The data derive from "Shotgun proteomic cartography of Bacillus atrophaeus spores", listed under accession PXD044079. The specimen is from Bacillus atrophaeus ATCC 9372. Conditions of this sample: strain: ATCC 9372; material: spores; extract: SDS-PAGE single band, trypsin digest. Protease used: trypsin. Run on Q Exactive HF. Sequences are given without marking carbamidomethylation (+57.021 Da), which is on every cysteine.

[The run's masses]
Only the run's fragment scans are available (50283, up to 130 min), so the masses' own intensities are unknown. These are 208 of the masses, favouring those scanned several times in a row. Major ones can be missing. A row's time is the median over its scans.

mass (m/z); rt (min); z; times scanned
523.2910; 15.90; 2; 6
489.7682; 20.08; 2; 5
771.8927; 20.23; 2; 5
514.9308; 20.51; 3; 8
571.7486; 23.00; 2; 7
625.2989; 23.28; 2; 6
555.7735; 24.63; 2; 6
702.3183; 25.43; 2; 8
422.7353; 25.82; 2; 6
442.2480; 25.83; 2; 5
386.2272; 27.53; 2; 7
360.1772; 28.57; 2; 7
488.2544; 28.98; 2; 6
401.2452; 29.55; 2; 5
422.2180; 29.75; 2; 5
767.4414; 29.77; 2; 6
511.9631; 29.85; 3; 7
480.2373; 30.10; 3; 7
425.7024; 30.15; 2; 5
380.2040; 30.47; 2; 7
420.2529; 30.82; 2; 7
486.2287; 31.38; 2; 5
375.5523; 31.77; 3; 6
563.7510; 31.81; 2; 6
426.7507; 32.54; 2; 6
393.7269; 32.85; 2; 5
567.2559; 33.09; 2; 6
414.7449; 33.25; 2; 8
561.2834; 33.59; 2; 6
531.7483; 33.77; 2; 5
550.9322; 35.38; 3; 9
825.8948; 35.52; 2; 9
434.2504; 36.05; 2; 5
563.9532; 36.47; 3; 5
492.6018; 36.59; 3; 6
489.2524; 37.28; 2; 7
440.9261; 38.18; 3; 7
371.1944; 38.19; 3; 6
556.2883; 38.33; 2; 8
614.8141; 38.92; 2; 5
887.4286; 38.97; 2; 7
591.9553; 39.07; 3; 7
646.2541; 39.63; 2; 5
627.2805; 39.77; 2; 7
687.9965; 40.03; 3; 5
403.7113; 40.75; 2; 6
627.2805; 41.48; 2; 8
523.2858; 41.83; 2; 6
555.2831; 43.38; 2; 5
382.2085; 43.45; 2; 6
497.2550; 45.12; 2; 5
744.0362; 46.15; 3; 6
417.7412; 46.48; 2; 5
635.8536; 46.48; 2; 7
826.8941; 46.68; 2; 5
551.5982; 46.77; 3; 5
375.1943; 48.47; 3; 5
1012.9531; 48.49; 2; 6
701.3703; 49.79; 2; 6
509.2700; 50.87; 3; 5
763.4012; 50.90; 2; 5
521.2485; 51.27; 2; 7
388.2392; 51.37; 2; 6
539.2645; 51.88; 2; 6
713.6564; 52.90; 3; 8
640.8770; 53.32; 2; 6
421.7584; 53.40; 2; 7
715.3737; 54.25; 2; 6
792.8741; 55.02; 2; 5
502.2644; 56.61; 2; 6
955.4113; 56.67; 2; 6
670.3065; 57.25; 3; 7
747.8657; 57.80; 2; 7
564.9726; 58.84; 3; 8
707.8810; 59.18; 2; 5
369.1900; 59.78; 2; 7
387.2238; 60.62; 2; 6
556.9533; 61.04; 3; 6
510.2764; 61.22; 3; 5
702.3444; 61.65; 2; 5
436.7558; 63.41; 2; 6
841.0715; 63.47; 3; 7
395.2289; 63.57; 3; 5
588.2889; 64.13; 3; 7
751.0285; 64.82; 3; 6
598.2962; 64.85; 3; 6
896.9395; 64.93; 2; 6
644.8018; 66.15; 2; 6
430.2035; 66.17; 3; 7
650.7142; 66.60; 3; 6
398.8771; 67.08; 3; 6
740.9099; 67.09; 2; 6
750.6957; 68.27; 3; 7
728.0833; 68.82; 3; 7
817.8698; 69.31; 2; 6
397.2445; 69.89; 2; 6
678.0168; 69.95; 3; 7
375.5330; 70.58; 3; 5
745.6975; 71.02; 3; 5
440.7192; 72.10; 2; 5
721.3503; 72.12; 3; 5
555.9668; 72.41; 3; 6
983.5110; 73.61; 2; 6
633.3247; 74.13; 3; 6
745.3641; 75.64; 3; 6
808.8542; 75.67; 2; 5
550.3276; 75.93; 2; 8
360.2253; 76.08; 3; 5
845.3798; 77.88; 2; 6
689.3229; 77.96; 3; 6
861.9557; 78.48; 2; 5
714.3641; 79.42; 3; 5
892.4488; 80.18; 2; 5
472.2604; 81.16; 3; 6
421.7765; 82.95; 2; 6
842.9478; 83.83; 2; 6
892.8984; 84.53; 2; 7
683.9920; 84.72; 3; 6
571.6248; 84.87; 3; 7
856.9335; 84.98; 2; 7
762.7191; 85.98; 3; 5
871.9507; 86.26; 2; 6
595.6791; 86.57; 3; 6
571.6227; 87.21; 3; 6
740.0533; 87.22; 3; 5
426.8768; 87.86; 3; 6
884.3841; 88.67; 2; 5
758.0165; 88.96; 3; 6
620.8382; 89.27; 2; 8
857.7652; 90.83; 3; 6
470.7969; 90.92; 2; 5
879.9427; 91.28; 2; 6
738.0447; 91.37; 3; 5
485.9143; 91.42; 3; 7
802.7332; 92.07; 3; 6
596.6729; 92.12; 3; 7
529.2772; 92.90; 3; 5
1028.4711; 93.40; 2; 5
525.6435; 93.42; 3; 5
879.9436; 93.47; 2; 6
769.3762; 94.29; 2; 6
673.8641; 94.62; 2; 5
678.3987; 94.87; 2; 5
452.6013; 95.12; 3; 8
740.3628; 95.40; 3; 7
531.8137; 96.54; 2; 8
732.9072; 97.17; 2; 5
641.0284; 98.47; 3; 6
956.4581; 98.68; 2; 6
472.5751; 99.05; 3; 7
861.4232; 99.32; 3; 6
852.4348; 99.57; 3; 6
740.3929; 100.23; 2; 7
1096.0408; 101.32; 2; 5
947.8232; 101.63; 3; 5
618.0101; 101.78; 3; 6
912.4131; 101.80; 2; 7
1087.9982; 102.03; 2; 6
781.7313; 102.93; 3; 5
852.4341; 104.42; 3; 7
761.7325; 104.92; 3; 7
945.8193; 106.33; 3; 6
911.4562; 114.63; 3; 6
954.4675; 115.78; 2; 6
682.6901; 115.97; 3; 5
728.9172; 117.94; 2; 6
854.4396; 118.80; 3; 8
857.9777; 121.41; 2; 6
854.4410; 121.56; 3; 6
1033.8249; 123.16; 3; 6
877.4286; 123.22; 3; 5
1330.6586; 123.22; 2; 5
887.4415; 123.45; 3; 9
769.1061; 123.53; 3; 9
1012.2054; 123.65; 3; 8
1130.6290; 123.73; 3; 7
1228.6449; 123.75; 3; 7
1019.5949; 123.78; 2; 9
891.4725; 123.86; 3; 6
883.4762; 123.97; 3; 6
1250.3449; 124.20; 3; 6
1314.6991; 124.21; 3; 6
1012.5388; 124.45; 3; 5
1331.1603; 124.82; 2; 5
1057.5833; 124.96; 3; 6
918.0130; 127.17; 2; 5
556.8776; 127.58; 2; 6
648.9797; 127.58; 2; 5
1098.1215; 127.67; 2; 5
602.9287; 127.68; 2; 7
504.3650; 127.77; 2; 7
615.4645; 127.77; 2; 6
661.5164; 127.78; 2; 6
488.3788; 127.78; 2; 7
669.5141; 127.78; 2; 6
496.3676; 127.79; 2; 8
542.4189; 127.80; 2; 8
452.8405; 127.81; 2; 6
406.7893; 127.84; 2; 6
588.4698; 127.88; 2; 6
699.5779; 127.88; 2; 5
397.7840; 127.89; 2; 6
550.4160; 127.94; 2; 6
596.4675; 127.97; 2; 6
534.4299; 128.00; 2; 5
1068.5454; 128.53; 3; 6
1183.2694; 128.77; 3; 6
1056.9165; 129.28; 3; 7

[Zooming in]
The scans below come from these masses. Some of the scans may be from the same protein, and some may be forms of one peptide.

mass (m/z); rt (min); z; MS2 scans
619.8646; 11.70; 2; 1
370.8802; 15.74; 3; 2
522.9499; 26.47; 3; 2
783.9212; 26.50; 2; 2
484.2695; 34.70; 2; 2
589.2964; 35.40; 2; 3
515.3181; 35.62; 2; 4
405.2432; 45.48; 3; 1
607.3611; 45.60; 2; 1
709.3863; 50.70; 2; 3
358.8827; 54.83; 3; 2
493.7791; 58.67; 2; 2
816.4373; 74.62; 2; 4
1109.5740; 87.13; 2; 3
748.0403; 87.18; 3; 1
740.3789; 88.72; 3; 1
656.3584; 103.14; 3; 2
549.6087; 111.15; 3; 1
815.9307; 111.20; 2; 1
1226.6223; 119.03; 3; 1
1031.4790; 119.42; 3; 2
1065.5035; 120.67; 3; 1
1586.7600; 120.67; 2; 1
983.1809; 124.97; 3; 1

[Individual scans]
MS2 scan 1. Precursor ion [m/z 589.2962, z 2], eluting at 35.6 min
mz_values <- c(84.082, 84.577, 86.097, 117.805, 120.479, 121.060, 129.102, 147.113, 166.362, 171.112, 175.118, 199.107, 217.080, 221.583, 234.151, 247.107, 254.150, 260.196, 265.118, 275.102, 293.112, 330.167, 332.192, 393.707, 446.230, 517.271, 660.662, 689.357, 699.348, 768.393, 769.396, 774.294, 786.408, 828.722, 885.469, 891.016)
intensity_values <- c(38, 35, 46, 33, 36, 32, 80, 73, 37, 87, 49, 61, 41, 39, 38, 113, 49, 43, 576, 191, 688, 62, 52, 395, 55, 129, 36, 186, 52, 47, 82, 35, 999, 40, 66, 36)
Top hit: EYVPTAANQGK (confident, 99%)
Fragment annotation: 84.082 [Imm-K-NH3], 129.102 [y1-H2O], 147.113 [y1], 171.112 [internal PT-CO], 199.107 [internal PT], 265.118 [a2], 275.102 [b2-H2O], 293.112 [b2], 332.192 [y3], 393.707 [y8²⁺], 446.230 [y4], 517.271 [y5], 689.357 [y7], 768.393 [y8-H2O], 786.408 [y8], 885.469 [y9]

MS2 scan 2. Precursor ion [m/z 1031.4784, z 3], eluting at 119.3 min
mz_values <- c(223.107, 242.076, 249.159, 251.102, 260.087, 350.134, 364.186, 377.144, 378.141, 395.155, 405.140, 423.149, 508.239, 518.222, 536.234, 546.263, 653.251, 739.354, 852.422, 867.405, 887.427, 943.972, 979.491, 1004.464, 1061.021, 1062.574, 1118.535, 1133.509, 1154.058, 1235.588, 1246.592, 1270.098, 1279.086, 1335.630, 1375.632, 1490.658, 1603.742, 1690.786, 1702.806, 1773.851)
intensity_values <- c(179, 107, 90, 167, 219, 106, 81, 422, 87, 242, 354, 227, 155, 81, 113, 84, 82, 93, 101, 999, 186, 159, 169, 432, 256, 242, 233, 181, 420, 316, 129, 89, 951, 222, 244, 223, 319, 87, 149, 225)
Top hit: GDSYISYADYAIAVLDELEHPSHQNER (confident, 99%)
Fragment annotation: 223.107 [internal SY-CO], 242.076 [b3-H2O], 251.102 [internal SY], 260.087 [b3], 350.134 [internal YAD], 364.186 [internal SYI], 395.155 [a4], 405.140 [b4-H2O], 423.149 [b4], 508.239 [a5], 518.222 [b5-H2O], 536.234 [b5], 546.263 [y4], 867.405 [y7], 887.427 [y15²⁺], 943.972 [y16²⁺], 979.491 [y17²⁺], 1004.464 [y8], 1061.021 [y18²⁺], 1118.535 [y19²⁺], 1133.509 [y9], 1154.058 [y20²⁺], 1235.588 [y21²⁺], 1246.592 [y10], 1270.098 [y22-H2O²⁺], 1279.086 [y22²⁺], 1335.630 [y23²⁺], 1375.632 [y11], 1490.658 [y12], 1603.742 [y13], 1702.806 [y14], 1773.851 [y15]

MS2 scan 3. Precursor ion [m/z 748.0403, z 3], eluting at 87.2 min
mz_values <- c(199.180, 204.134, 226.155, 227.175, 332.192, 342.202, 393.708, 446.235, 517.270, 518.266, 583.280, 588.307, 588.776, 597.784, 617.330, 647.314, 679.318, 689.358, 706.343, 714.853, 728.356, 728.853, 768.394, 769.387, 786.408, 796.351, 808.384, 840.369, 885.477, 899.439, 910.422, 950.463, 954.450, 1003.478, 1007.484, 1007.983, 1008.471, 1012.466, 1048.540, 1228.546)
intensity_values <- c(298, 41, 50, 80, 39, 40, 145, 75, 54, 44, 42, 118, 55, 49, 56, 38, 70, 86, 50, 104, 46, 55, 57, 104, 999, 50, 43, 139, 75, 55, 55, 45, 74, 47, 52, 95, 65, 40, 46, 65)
Compared with scan 1, this peptide measures about 1064.52 Da heavier. Shared peaks include scan 1's y3, y4, y5, y7, y8, y8²⁺ and y9.
Top hit: LIDTPEFPKEYVPTAANQGK plus an aluminium ion in place of three protons (+23.958 Da), site not determined (fairly confident, 90%)
Fragment annotation: 199.180 [a2], 204.134 [y2], 226.155 [internal PK], 227.175 [b2], 332.192 [y3], 342.202 [b3], 393.708 [y8²⁺], 446.235 [y4], 517.270 [y5], 583.280 [internal PTAANQ], 588.307 [y6], 588.776 [b10-H2O²⁺], 597.784 [b10²⁺], 617.330 [internal PKEYV], 679.318 [b11²⁺], 689.358 [y7], 728.853 [b12²⁺], 768.394 [y8-H2O], 769.387 [y8-NH3], 786.408 [y8], 840.369 [b7], 885.477 [y9], 1008.471 [y18²⁺], 1048.540 [y10]

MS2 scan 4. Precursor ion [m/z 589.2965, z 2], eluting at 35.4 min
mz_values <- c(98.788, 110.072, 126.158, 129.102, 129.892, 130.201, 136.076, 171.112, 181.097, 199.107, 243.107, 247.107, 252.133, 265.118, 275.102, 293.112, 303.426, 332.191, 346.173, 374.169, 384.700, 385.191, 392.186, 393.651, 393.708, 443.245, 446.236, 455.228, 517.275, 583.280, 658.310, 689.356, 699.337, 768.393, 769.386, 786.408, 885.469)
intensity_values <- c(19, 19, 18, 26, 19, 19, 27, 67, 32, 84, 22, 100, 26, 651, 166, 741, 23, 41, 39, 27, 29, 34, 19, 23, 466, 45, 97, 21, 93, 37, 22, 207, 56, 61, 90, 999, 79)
The same precursor as scan 1 and at about the same time. Recurring here: scan 1's b2, y3, y4, y5, y7, y8, y8²⁺ and y9.
Top hit: EYVPTAANQGK (confident, 99%)
Fragment annotation: 129.102 [y1-H2O], 136.076 [Imm-Y], 171.112 [internal PT-CO], 181.097 [internal PT-H2O], 199.107 [internal PT], 243.107 [internal NQ], 265.118 [a2], 275.102 [b2-H2O], 293.112 [b2], 332.191 [y3], 374.169 [b3-H2O], 384.700 [y8-H2O²⁺], 385.191 [y8-NH3²⁺], 392.186 [b3], 393.708 [y8²⁺], 443.245 [y9²⁺], 446.236 [y4], 455.228 [internal PTAAN], 517.275 [y5], 583.280 [internal PTAANQ], 689.356 [y7], 768.393 [y8-H2O], 769.386 [y8-NH3], 786.408 [y8], 885.469 [y9]

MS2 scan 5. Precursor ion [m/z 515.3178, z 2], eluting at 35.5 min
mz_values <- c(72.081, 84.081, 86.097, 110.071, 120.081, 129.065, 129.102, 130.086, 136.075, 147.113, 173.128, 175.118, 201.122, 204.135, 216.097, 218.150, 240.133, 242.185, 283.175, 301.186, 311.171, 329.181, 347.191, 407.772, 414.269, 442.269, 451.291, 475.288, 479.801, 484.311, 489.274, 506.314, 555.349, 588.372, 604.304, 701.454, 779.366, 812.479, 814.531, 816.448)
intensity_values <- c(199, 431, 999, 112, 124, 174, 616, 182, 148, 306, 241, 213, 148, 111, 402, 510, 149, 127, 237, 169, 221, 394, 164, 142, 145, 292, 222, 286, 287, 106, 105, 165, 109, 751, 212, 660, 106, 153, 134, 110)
Top hit: AGSLILKEAK (confident, 99%)
Fragment annotation: 84.081 [Imm-K-NH3], 86.097 [Imm-L/I], 129.065 [b2], 129.102 [y1-H2O], 130.086 [y1-NH3], 147.113 [y1], 201.122 [y2-NH3], 216.097 [b3], 218.150 [y2], 242.185 [internal LK], 301.186 [a4], 311.171 [b4-H2O], 329.181 [b4], 347.191 [y3], 407.772 [y7²⁺], 414.269 [a5], 442.269 [b5], 451.291 [y8²⁺], 475.288 [y4], 479.801 [y9²⁺], 484.311 [internal ILKE], 506.314 [prec-H2O²⁺], 555.349 [b6], 588.372 [y5], 701.454 [y6], 812.479 [b8], 814.531 [y7]

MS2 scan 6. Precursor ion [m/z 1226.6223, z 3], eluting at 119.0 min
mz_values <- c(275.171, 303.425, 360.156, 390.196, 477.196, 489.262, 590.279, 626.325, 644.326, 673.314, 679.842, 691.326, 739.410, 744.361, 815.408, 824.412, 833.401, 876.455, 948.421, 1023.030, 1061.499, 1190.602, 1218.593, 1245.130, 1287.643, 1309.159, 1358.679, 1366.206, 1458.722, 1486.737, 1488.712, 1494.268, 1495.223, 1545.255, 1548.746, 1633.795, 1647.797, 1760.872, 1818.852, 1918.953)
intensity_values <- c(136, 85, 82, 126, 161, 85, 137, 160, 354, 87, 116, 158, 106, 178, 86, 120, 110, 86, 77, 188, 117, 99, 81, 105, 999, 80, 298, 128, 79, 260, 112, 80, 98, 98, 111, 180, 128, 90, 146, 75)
Top hit: DVFDLTAADIKPFDVIVNAFGAAPGQEHLHVDAGK (confident, 99%)
Fragment annotation: 275.171 [y3], 360.156 [internal PFD], 390.196 [y4], 477.196 [b4], 489.262 [y5], 590.279 [b5], 626.325 [y6], 644.326 [y12²⁺], 673.314 [b6-H2O], 679.842 [y13²⁺], 691.326 [b6], 739.410 [y7], 744.361 [b7-H2O], 824.412 [b15²⁺], 833.401 [b8], 876.455 [y8], 948.421 [b9], 1023.030 [b19²⁺], 1061.499 [b10], 1190.602 [y11], 1245.130 [y24²⁺], 1287.643 [y12], 1309.159 [y25²⁺], 1358.679 [y13], 1486.737 [y15], 1494.268 [y29²⁺], 1548.746 [b14], 1633.795 [y16], 1647.797 [b15], 1818.852 [y18]

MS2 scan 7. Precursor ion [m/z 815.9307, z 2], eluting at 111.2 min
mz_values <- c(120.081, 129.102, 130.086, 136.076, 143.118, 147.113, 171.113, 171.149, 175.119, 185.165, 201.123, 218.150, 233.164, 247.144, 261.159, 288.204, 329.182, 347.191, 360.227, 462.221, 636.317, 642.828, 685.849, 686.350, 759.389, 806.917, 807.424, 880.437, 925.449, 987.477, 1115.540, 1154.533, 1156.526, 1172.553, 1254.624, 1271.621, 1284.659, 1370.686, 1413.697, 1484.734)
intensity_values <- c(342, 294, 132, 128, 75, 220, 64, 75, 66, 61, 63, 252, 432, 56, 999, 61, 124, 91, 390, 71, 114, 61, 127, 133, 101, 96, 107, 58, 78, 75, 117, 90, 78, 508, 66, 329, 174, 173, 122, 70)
Top hit: LFVVGGAGSLFVDEAK and a sodium ion in place of a proton (+21.982 Da), position not fixed by the fragments (fairly confident, 90%)
Fragment annotation: 120.081 [Imm-F], 129.102 [y1-H2O], 130.086 [y1-NH3], 147.113 [y1], 201.123 [y2-NH3], 218.150 [y2], 233.164 [a2], 247.144 [internal FV], 261.159 [b2], 329.182 [y3-H2O], 347.191 [y3], 360.227 [b3], 636.317 [y13²⁺], 685.849 [y14²⁺], 686.350 [y14²⁺ 13C], 759.389 [y15²⁺], 806.917 [prec-H2O²⁺], 807.424 [prec-H2O²⁺ 13C], 987.477 [y9], 1115.540 [y11], 1154.533 [y12-H2O], 1172.553 [y12], 1271.621 [y13], 1284.659 [b13], 1370.686 [y14], 1413.697 [b14], 1484.734 [b15]

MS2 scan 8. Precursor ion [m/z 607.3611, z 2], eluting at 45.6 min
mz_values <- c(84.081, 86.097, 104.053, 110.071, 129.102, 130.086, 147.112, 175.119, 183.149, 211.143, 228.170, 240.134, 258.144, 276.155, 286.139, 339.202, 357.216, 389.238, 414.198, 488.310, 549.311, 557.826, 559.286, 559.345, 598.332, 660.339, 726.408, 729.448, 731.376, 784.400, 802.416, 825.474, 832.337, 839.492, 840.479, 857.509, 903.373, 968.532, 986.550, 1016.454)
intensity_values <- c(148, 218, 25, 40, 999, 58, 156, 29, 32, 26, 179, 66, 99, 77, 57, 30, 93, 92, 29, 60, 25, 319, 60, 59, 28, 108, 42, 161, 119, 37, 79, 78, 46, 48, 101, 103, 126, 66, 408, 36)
Top hit: VKEQGIAVLEK (confident, 99%)
Fragment annotation: 84.081 [Imm-K-NH3], 86.097 [Imm-L/I], 129.102 [y1-H2O], 130.086 [y1-NH3], 147.112 [y1], 211.143 [b2-NH3], 228.170 [b2], 258.144 [y2-H2O], 276.155 [y2], 339.202 [b3-H2O], 357.216 [b3], 389.238 [y3], 488.310 [y4], 549.311 [y10-NH3²⁺], 557.826 [y10²⁺], 559.345 [y5], 726.408 [b7], 729.448 [y7], 825.474 [b8], 839.492 [y8-H2O], 840.479 [y8-NH3], 857.509 [y8], 968.532 [y9-H2O], 986.550 [y9]
Another precursor seems to contribute: AYHGNTMGALAATGQAQR [z=3] - 175.119 [y1], 660.339 [y6], 731.376 [y7], 802.416 [y8], 832.337 [b8], 903.373 [b9], 1016.454 [b10]

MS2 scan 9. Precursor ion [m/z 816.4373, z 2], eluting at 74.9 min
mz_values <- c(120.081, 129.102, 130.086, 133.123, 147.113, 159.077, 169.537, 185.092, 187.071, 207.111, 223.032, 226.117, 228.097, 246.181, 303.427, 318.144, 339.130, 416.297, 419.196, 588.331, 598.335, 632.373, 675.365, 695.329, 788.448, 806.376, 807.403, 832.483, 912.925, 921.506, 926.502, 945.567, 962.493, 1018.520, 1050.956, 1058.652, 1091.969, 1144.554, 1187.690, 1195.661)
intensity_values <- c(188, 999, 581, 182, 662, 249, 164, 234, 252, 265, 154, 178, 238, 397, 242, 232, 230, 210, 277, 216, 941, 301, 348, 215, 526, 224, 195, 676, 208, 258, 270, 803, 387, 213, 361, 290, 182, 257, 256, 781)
Top hit: no peptide assigned

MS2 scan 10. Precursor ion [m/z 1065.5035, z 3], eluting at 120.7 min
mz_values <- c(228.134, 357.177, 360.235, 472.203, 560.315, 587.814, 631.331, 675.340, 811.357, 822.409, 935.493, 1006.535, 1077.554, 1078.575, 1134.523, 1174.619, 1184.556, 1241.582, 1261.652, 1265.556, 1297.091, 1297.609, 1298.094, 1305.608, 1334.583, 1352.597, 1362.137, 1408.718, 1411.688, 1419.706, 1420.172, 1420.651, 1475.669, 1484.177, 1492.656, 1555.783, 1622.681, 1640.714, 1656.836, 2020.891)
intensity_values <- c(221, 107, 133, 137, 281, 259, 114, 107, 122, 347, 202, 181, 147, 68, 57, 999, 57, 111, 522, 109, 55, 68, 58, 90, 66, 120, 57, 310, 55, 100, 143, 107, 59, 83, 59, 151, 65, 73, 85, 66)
Top hit: NLEDLQNTDSISWTFFSPAAIFDAEGKR, carrying a sodium ion in place of a proton (+21.982 Da) at an undetermined site (fairly confident, 90%)
Fragment annotation: 228.134 [b2], 357.177 [b3], 360.235 [y3], 472.203 [b4], 560.315 [y5], 587.814 [y11²⁺], 631.331 [y12²⁺], 675.340 [y6], 822.409 [y7], 935.493 [y8], 1006.535 [y9], 1077.554 [y10], 1174.619 [y11], 1184.556 [y21²⁺], 1241.582 [y22²⁺], 1261.652 [y12], 1265.556 [b11], 1297.091 [y23-NH3²⁺], 1305.608 [y23²⁺], 1334.583 [b12-H2O], 1352.597 [b12], 1362.137 [y24²⁺], 1408.718 [y13], 1475.669 [y26-NH3²⁺], 1484.177 [y26²⁺], 1555.783 [y14], 1622.681 [b14-NH3], 1656.836 [y15], 2020.891 [b17]

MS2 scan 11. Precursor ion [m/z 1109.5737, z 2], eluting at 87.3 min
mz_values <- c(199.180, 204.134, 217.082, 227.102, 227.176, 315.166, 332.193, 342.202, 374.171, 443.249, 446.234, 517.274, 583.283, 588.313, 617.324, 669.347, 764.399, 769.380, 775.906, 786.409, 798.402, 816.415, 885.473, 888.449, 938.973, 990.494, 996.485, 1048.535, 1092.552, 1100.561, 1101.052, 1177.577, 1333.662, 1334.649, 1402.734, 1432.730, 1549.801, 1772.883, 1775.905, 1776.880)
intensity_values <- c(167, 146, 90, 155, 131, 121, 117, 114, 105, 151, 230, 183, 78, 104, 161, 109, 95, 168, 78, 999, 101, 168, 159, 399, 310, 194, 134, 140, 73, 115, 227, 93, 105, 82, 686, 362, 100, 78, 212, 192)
Relative to scan 3, the neutral mass is about 23.97 Da lighter. The peaks in common include that scan's y2, y3, y4, y5, y6, y8, y9 and y10. Shifted by that mass, divided by the ion's charge: that scan's b7 to 816.415, y18²⁺ to 996.485.
Top hit: LIDTPEFPKEYVPTAANQGK (confident, 99%)
Fragment annotation: 199.180 [a2], 204.134 [y2], 217.082 [internal DT], 227.102 [internal PE], 227.176 [b2], 315.166 [y3-NH3], 332.193 [y3], 342.202 [b3], 374.171 [internal PEF], 443.249 [b4], 446.234 [y4], 517.274 [y5], 583.283 [internal PTAANQ], 588.313 [y6], 617.324 [internal PKEYV], 669.347 [b6], 769.380 [y8-NH3], 786.409 [y8], 798.402 [b7-H2O], 816.415 [b7], 885.473 [y9], 888.449 [y16²⁺], 938.973 [y17²⁺], 996.485 [y18²⁺], 1048.535 [y10], 1100.561 [prec-H2O²⁺], 1101.052 [prec-NH3²⁺], 1177.577 [y11], 1333.662 [b11], 1402.734 [y13], 1432.730 [b12], 1549.801 [y14], 1772.883 [b16], 1775.905 [y16]

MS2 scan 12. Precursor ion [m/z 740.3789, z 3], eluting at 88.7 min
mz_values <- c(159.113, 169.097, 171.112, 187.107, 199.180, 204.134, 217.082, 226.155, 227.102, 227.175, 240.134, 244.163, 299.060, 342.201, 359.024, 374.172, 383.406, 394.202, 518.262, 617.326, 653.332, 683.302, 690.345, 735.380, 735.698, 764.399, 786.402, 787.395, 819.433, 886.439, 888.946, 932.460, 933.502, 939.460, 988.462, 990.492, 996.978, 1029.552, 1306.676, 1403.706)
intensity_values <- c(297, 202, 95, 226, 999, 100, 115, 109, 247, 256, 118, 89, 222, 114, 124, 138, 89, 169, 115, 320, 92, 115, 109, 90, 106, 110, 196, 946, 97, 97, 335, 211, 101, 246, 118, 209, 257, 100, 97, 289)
Relative to scan 11, the neutral mass is about 0.98 Da heavier. The peaks in common include scan 11's b2, b3 and y2. Moved by the same mass, divided by the ion's charge: that scan's y5 to 518.262, y8 to 787.395, y13 to 1403.706, y16²⁺ to 888.946, y17²⁺ to 939.460.
Top hit: LIDTPEFPKEYVPTAAN(deam)QGK (tentative, 50%); alternatively LIDTPEFPKEYVPTAANQ(deam)GK (doubtful, 35%)
Fragment annotation for the first candidate: 187.107 [y2-NH3], 199.180 [a2], 204.134 [y2], 217.082 [internal DT], 226.155 [internal PK], 227.102 [internal PE], 227.175 [b2], 342.201 [b3], 374.172 [internal PEF], 394.202 [y8²⁺], 518.262 [y5], 617.326 [internal PKEYV], 690.345 [y7], 787.395 [y8], 888.946 [y16²⁺], 939.460 [y17²⁺], 988.462 [y18-NH3²⁺], 996.978 [y18²⁺], 1306.676 [y12], 1403.706 [y13]

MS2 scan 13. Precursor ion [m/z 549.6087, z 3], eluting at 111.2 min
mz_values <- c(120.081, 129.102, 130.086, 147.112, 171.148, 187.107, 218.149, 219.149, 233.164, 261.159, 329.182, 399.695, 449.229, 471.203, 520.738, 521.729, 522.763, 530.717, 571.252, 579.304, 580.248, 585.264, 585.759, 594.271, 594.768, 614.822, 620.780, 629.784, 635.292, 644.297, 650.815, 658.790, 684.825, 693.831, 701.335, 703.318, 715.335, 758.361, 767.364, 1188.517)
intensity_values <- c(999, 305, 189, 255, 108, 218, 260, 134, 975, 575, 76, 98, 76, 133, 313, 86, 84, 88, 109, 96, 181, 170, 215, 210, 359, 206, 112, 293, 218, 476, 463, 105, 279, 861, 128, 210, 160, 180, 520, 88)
Top hit: LFVVGGAGSLFVDEAK plus a calcium ion in place of two protons (+37.947 Da), site not determined (tentative, 40%)
Fragment annotation: 120.081 [Imm-F], 129.102 [y1-H2O], 130.086 [y1-NH3], 147.112 [y1], 218.149 [y2], 233.164 [a2], 261.159 [b2], 329.182 [y3-H2O], 585.759 [y12-H2O²⁺], 594.768 [y12²⁺], 635.292 [y13-H2O²⁺], 644.297 [y13²⁺], 684.825 [y14-H2O²⁺], 693.831 [y14²⁺], 758.361 [y15-H2O²⁺], 767.364 [y15²⁺], 1188.517 [y12]

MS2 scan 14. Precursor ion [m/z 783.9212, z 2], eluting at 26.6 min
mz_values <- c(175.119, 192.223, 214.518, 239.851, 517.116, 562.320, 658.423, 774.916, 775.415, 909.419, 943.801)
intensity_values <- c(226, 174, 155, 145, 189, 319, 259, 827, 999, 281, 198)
Top hit: EAKDRGHDVTAIVR (tentative, 60%)
Fragment annotation: 175.119 [y1], 562.320 [y10²⁺], 658.423 [y6], 774.916 [prec-H2O²⁺], 775.415 [prec-NH3²⁺], 909.419 [b8]

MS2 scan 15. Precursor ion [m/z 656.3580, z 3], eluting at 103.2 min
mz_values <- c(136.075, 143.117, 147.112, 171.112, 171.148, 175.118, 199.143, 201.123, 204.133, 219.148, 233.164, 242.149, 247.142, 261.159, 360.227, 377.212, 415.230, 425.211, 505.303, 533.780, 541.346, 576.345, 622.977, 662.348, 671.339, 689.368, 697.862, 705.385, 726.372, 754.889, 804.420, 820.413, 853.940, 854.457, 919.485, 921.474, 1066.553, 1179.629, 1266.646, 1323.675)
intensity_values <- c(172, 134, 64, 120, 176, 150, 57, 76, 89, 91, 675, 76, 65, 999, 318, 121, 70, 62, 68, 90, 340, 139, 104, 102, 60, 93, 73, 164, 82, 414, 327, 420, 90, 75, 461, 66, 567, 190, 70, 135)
Relative to scan 7, this peptide measures about 336.21 Da heavier. Shared peaks include scan 7's b2 and b3. Shifted by that mass, divided by the ion's charge: scan 7's y9 to 1323.675 (y12 here), y13²⁺ to 804.420 (y16²⁺ here), y14²⁺ to 853.940 (y17²⁺ here).
Top hit: LFVVGGAGSLFVDEAKTTR (confident, 99%)
Fragment annotation: 171.148 [internal VV-CO], 175.118 [y1], 199.143 [internal VV], 201.123 [internal SL], 219.148 [internal FV-CO], 233.164 [a2], 247.142 [internal FV], 261.159 [b2], 360.227 [b3], 377.212 [y3], 505.303 [y4], 533.780 [y9²⁺], 576.345 [y5], 662.348 [y12²⁺], 697.862 [y13²⁺], 705.385 [y6], 726.372 [y14²⁺], 754.889 [y15²⁺], 804.420 [y16²⁺], 820.413 [y7], 853.940 [y17²⁺], 919.485 [y8], 1066.553 [y9], 1179.629 [y10], 1266.646 [y11], 1323.675 [y12]

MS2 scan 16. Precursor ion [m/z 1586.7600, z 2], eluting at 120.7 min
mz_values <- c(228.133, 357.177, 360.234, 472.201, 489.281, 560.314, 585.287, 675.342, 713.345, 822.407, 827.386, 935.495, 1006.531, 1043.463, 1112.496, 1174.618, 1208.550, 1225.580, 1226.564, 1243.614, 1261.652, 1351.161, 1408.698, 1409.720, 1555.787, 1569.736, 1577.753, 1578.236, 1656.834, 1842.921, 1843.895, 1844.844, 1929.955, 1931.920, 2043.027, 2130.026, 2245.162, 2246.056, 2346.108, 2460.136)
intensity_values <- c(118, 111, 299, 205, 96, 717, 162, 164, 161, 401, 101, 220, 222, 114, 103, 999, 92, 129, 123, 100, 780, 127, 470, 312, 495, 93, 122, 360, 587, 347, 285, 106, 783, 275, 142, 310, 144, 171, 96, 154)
Compared with scan 10, the neutral mass is about 21.98 Da lighter. The peaks in common include scan 10's y6, y7, y8, y9, y11, y12, y14 and y15. Moved by the same mass, divided by the ion's charge: scan 10's y24²⁺ to 1351.161.
Top hit: NLEDLQNTDSISWTFFSPAAIFDAEGKR (confident, 99%)
Fragment annotation: 228.133 [b2], 357.177 [b3], 360.234 [y3], 472.201 [b4], 489.281 [y4], 560.314 [y5], 585.287 [b5], 675.342 [y6], 713.345 [b6], 822.407 [y7], 827.386 [b7], 935.495 [y8], 1006.531 [y9], 1043.463 [b9], 1174.618 [y11], 1225.580 [b11-H2O], 1261.652 [y12], 1351.161 [y24²⁺], 1555.787 [y14], 1577.753 [prec-H2O²⁺], 1578.236 [prec-NH3²⁺], 1656.834 [y15], 1842.921 [y16], 1929.955 [y17], 2043.027 [y18]

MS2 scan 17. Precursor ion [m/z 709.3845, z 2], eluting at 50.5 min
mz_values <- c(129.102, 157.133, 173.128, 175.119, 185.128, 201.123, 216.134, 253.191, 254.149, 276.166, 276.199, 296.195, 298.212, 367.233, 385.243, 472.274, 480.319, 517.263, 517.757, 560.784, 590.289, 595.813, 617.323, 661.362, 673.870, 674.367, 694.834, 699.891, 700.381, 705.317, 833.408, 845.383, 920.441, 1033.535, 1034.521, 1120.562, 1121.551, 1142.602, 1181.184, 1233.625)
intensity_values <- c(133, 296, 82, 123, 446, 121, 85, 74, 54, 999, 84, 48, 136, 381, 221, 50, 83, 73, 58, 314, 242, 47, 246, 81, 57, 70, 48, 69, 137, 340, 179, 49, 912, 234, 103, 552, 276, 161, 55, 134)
Top hit: ALISISKDAQDTR (confident, 99%)
Fragment annotation: 157.133 [a2], 173.128 [internal IS-CO], 175.119 [y1], 185.128 [b2], 201.123 [internal IS], 216.134 [internal SK], 276.166 [y2], 298.212 [b3], 367.233 [b4-H2O], 385.243 [b4], 480.319 [b5-H2O], 517.263 [y9²⁺], 560.784 [y10²⁺], 590.289 [y5], 617.323 [y11²⁺], 673.870 [y12²⁺], 674.367 [y12²⁺ 13C], 700.381 [prec-H2O²⁺], 705.317 [y6], 833.408 [y7], 920.441 [y8], 1033.535 [y9], 1120.562 [y10], 1142.602 [b11], 1233.625 [y11]

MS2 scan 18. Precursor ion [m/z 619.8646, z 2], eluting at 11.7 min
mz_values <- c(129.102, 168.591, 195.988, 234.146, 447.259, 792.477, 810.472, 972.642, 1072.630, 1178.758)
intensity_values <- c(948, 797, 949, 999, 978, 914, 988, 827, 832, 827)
Top hit: KGKDHLIVNSK (fairly confident, 90%)
Fragment annotation: 129.102 [y1-H2O], 234.146 [y2], 447.259 [y4], 792.477 [b7], 810.472 [y7]

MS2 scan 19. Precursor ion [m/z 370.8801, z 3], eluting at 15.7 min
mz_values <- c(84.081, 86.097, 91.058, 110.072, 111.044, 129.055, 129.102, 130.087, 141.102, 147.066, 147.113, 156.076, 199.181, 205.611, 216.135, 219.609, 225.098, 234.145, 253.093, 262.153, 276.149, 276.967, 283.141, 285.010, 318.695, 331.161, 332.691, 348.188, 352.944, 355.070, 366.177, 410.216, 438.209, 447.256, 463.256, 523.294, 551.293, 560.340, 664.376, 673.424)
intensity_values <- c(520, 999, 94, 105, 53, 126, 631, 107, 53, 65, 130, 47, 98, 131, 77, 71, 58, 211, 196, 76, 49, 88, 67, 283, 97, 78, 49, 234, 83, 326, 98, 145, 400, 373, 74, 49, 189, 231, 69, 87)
Relative to scan 18, this peptide measures about 128.10 Da lighter. Shared peaks include that scan's y2 and y4. Shifted by that mass: scan 18's b7 to 664.376 (b6 here).
Top hit: GKDHLIVNSK (confident, 99%)
Fragment annotation: 84.081 [Imm-K-NH3], 86.097 [Imm-L/I], 110.072 [Imm-H], 129.102 [y1-H2O], 130.087 [y1-NH3], 147.113 [y1], 216.135 [y2-H2O], 219.609 [b4²⁺], 225.098 [internal DH-CO], 234.145 [y2], 253.093 [internal DH], 276.149 [b5²⁺], 283.141 [b3-H2O], 331.161 [y3-NH3], 332.691 [b6²⁺], 348.188 [y3], 366.177 [internal DHL], 410.216 [a4], 438.209 [b4], 447.256 [y4], 463.256 [y8²⁺], 551.293 [b5], 560.340 [y5], 664.376 [b6], 673.424 [y6]

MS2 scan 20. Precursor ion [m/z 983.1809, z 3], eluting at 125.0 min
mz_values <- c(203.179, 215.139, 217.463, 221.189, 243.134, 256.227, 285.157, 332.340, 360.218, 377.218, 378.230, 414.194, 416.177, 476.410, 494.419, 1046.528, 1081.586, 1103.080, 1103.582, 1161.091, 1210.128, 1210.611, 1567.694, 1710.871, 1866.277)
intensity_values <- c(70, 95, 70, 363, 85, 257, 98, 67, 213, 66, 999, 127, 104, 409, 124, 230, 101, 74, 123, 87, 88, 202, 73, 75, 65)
Top hit: unassigned

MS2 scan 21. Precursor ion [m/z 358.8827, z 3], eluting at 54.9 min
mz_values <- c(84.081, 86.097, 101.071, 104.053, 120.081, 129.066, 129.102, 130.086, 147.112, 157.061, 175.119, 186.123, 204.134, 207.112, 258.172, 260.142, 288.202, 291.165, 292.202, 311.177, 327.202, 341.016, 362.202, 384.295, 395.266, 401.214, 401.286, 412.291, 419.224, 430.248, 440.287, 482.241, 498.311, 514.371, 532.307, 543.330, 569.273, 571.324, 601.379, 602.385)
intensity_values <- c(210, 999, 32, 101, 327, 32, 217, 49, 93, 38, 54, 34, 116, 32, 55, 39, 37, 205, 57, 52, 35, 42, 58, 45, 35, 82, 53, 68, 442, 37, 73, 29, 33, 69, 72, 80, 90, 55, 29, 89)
Top hit: MKIGIIGASGK (confident, 99%)
Fragment annotation: 84.081 [Imm-K-NH3], 86.097 [Imm-L/I], 101.071 [internal GA-CO], 104.053 [Imm-M], 129.066 [internal GA], 129.102 [y1-H2O], 130.086 [y1-NH3], 147.112 [y1], 186.123 [y2-H2O], 204.134 [y2], 207.112 [b4-NH3²⁺], 260.142 [b2], 291.165 [y3], 362.202 [y4], 401.214 [y5-H2O], 412.291 [internal KIGI], 419.224 [y5], 430.248 [b4], 532.307 [y6], 543.330 [b5]

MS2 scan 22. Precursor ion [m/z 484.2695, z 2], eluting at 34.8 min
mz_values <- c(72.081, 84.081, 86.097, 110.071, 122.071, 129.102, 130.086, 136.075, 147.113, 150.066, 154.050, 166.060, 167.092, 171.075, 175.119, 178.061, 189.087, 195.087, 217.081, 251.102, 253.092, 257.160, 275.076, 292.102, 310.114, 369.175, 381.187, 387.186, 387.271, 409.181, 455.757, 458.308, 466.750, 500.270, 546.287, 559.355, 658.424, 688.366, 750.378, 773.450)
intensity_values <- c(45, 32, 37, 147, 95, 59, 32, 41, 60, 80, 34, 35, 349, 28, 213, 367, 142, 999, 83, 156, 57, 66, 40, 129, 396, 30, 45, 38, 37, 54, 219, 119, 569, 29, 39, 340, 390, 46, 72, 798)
Top hit: GHDVTAIVR (confident, 99%)
Fragment annotation: 72.081 [Imm-V], 86.097 [Imm-L/I], 110.071 [Imm-H], 167.092 [a2], 175.119 [y1], 195.087 [b2], 253.092 [internal HD], 257.160 [y2-NH3], 292.102 [b3-H2O], 310.114 [b3], 381.187 [a4], 387.186 [internal DVTA], 387.271 [y3], 409.181 [b4], 455.757 [y8²⁺], 458.308 [y4], 559.355 [y5], 658.424 [y6], 773.450 [y7]

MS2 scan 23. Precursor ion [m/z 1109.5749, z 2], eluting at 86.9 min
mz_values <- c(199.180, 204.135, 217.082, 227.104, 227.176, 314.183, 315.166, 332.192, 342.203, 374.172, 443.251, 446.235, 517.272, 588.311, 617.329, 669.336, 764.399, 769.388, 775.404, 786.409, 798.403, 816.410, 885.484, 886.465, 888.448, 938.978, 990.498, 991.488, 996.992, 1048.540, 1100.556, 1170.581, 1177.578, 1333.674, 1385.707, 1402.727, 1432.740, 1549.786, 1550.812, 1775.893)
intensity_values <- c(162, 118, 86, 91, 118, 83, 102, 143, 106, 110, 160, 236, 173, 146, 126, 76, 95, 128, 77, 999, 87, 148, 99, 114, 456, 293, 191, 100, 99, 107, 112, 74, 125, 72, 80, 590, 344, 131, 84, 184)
The same precursor as scan 11 and at about the same time. The peaks in common include that scan's y9, y10, y11, y13, y14, y16, y16²⁺ and y17²⁺.
Top hit: LIDTPEFPKEYVPTAANQGK (confident, 99%)
Fragment annotation: 199.180 [a2], 204.135 [y2], 217.082 [internal DT], 227.104 [internal PE], 227.176 [b2], 314.183 [y3-H2O], 315.166 [y3-NH3], 332.192 [y3], 342.203 [b3], 374.172 [internal PEF], 443.251 [b4], 446.235 [y4], 517.272 [y5], 588.311 [y6], 617.329 [internal PKEYV], 669.336 [b6], 769.388 [y8-NH3], 775.404 [y14²⁺], 786.409 [y8], 798.403 [b7-H2O], 816.410 [b7], 885.484 [y9], 888.448 [y16²⁺], 938.978 [y17²⁺], 1048.540 [y10], 1100.556 [prec-H2O²⁺], 1177.578 [y11], 1333.674 [b11], 1385.707 [y13-NH3], 1402.727 [y13], 1432.740 [b12], 1549.786 [y14], 1775.893 [y16]

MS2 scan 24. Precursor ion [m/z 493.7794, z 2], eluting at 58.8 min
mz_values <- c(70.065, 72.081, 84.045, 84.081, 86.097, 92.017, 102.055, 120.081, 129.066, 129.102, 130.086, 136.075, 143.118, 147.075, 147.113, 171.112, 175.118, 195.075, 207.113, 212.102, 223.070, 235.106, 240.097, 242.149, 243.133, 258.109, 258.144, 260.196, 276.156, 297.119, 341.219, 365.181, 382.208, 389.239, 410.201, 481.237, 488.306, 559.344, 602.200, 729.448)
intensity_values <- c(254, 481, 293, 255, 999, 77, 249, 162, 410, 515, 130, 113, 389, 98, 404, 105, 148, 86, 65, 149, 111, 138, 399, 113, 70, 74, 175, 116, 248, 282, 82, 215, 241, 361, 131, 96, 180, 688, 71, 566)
Against scan 8, this peptide measures about 227.16 Da lighter. The peaks in common include scan 8's y1, y2, y3, y4, y5 and y7.
Top hit: EQGIAVLEK (confident, 99%)
Fragment annotation: 72.081 [Imm-V], 84.045 [Imm-E-H2O], 84.081 [Imm-K-NH3], 86.097 [Imm-L/I], 102.055 [a1], 129.102 [y1-H2O], 130.086 [y1-NH3], 143.118 [internal GI-CO], 147.113 [y1], 171.112 [internal GI], 240.097 [b2-H2O], 242.149 [internal GIA], 243.133 [internal LE], 258.109 [b2], 258.144 [y2-H2O], 276.156 [y2], 297.119 [b3-H2O], 341.219 [internal GIAV], 389.239 [y3], 410.201 [b4-H2O], 481.237 [b5-H2O], 488.306 [y4], 559.344 [y5], 729.448 [y7]

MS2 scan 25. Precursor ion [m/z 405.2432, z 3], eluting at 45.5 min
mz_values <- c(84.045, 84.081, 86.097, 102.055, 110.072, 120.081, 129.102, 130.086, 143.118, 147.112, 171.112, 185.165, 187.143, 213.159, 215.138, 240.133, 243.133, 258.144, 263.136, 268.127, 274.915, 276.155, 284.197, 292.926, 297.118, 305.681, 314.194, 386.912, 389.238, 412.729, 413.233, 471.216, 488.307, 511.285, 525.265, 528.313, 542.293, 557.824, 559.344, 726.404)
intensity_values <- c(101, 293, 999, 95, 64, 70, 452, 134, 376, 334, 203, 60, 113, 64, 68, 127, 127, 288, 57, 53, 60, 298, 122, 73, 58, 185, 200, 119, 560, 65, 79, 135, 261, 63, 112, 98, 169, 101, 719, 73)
The same neutral mass as scan 8, in a different charge state and at about the same time. The peaks in common include that scan's y1, y2, y3, y4, y5 and y10²⁺.
Top hit: VKEQGIAVLEK (confident, 99%)
Fragment annotation: 84.045 [Imm-E-H2O], 84.081 [Imm-K-NH3], 86.097 [Imm-L/I], 102.055 [Imm-E], 129.102 [y1-H2O], 130.086 [y1-NH3], 143.118 [internal GI-CO], 147.112 [y1], 171.112 [internal GI], 185.165 [internal VL-CO], 213.159 [internal VL], 215.138 [internal LE-CO], 243.133 [internal LE], 258.144 [y2-H2O], 263.136 [b5-NH3²⁺], 276.155 [y2], 284.197 [internal IAV], 389.238 [y3], 488.307 [y4], 525.265 [b5-NH3], 542.293 [b5], 557.824 [y10²⁺], 559.344 [y5]

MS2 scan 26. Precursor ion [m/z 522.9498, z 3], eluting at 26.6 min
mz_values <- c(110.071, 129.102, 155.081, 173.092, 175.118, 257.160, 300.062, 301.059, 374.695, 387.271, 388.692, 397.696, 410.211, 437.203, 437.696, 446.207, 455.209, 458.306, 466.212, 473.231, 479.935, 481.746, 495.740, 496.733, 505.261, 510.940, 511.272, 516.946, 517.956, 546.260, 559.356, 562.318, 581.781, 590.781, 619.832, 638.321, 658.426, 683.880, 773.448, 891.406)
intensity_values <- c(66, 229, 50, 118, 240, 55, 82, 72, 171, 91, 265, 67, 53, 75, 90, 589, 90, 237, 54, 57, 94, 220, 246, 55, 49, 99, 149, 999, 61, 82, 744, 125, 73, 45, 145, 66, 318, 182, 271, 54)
Compared with scan 22, this peptide measures about 599.30 Da heavier. The peaks in common include that scan's y1, y3, y4, y5, y6 and y7.
Top hit: EAKDRGHDVTAIVR (confident, 99%)
Fragment annotation: 110.071 [Imm-H], 173.092 [a2], 175.118 [y1], 257.160 [y2-NH3], 387.271 [y3], 388.692 [b7-H2O²⁺], 397.696 [b7²⁺], 446.207 [b8-H2O²⁺], 455.209 [b8²⁺], 458.306 [y4], 466.212 [internal DRGH], 479.935 [y13³⁺], 495.740 [b9-H2O²⁺], 516.946 [prec-H2O³⁺], 546.260 [b10-H2O²⁺], 559.356 [y5], 562.318 [y10²⁺], 581.781 [b11-H2O²⁺], 590.781 [b11²⁺], 619.832 [y11²⁺], 638.321 [b12-H2O²⁺], 658.426 [y6], 683.880 [y12²⁺], 773.448 [y7], 891.406 [b8-H2O]

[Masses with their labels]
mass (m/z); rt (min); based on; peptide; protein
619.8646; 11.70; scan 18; KGKDHLIVNSK; Oxidoreductase (A0ABM5M227)
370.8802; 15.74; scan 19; GKDHLIVNSK; Oxidoreductase (A0ABM5M227)
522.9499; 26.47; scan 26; EAKDRGHDVTAIVR; Oxidoreductase (A0ABM5M227)
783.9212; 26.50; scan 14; EAKDRGHDVTAIVR (uncertain); Oxidoreductase (A0ABM5M227), if the peptide is right
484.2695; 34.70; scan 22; GHDVTAIVR; Oxidoreductase (A0ABM5M227)
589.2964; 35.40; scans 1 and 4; EYVPTAANQGK; Oxidoreductase (A0ABM5M227)
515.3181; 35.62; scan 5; AGSLILKEAK; Oxidoreductase (A0ABM5M227)
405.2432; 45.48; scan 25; VKEQGIAVLEK; Oxidoreductase (A0ABM5M227)
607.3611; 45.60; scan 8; VKEQGIAVLEK; Oxidoreductase (A0ABM5M227)
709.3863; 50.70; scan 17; ALISISKDAQDTR; Oxidoreductase (A0ABM5M227)
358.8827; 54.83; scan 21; MKIGIIGASGK; Oxidoreductase (A0ABM5M227)
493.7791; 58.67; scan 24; EQGIAVLEK; Oxidoreductase (A0ABM5M227)
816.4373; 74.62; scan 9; unknown; -
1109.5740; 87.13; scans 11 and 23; LIDTPEFPKEYVPTAANQGK; Oxidoreductase (A0ABM5M227)
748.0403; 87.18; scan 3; LIDTPEFPKEYVPTAANQGK + an aluminium ion in place of three protons (+23.958 Da) (site open); Oxidoreductase (A0ABM5M227)
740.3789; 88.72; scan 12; LIDTPEFPKEYVPTAAN(deam)QGK (site uncertain); Oxidoreductase (A0ABM5M227)
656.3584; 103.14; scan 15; LFVVGGAGSLFVDEAKTTR; Oxidoreductase (A0ABM5M227)
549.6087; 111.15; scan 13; LFVVGGAGSLFVDEAK with a calcium ion in place of two protons (+37.947 Da); the site is not settled (only a guess); Oxidoreductase (A0ABM5M227), if the peptide is right
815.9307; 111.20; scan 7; LFVVGGAGSLFVDEAK with a sodium ion in place of a proton (+21.982 Da); the site is not settled; Oxidoreductase (A0ABM5M227)
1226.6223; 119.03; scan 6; DVFDLTAADIKPFDVIVNAFGAAPGQEHLHVDAGK; Oxidoreductase (A0ABM5M227)
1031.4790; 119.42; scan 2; GDSYISYADYAIAVLDELEHPSHQNER; Oxidoreductase (A0ABM5M227)
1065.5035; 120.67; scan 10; NLEDLQNTDSISWTFFSPAAIFDAEGKR + a sodium ion in place of a proton (+21.982 Da) (site open); Oxidoreductase (A0ABM5M227)
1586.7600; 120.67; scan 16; NLEDLQNTDSISWTFFSPAAIFDAEGKR; Oxidoreductase (A0ABM5M227)
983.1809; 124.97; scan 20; unknown; -

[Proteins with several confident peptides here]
- Scans 1, 2, 3, 4, 5, 6, 7, 8, 10, 11, 12, 15, 16, 17, 18, 19, 21, 22, 23, 24, 25 and 26: 16 peptides of Oxidoreductase (BATR1942_16265, A0ABM5M227). These scans cover residues 1-32, 37-162 and 168-205 of its 213 residues. Scans 13 and 14 may belong here too.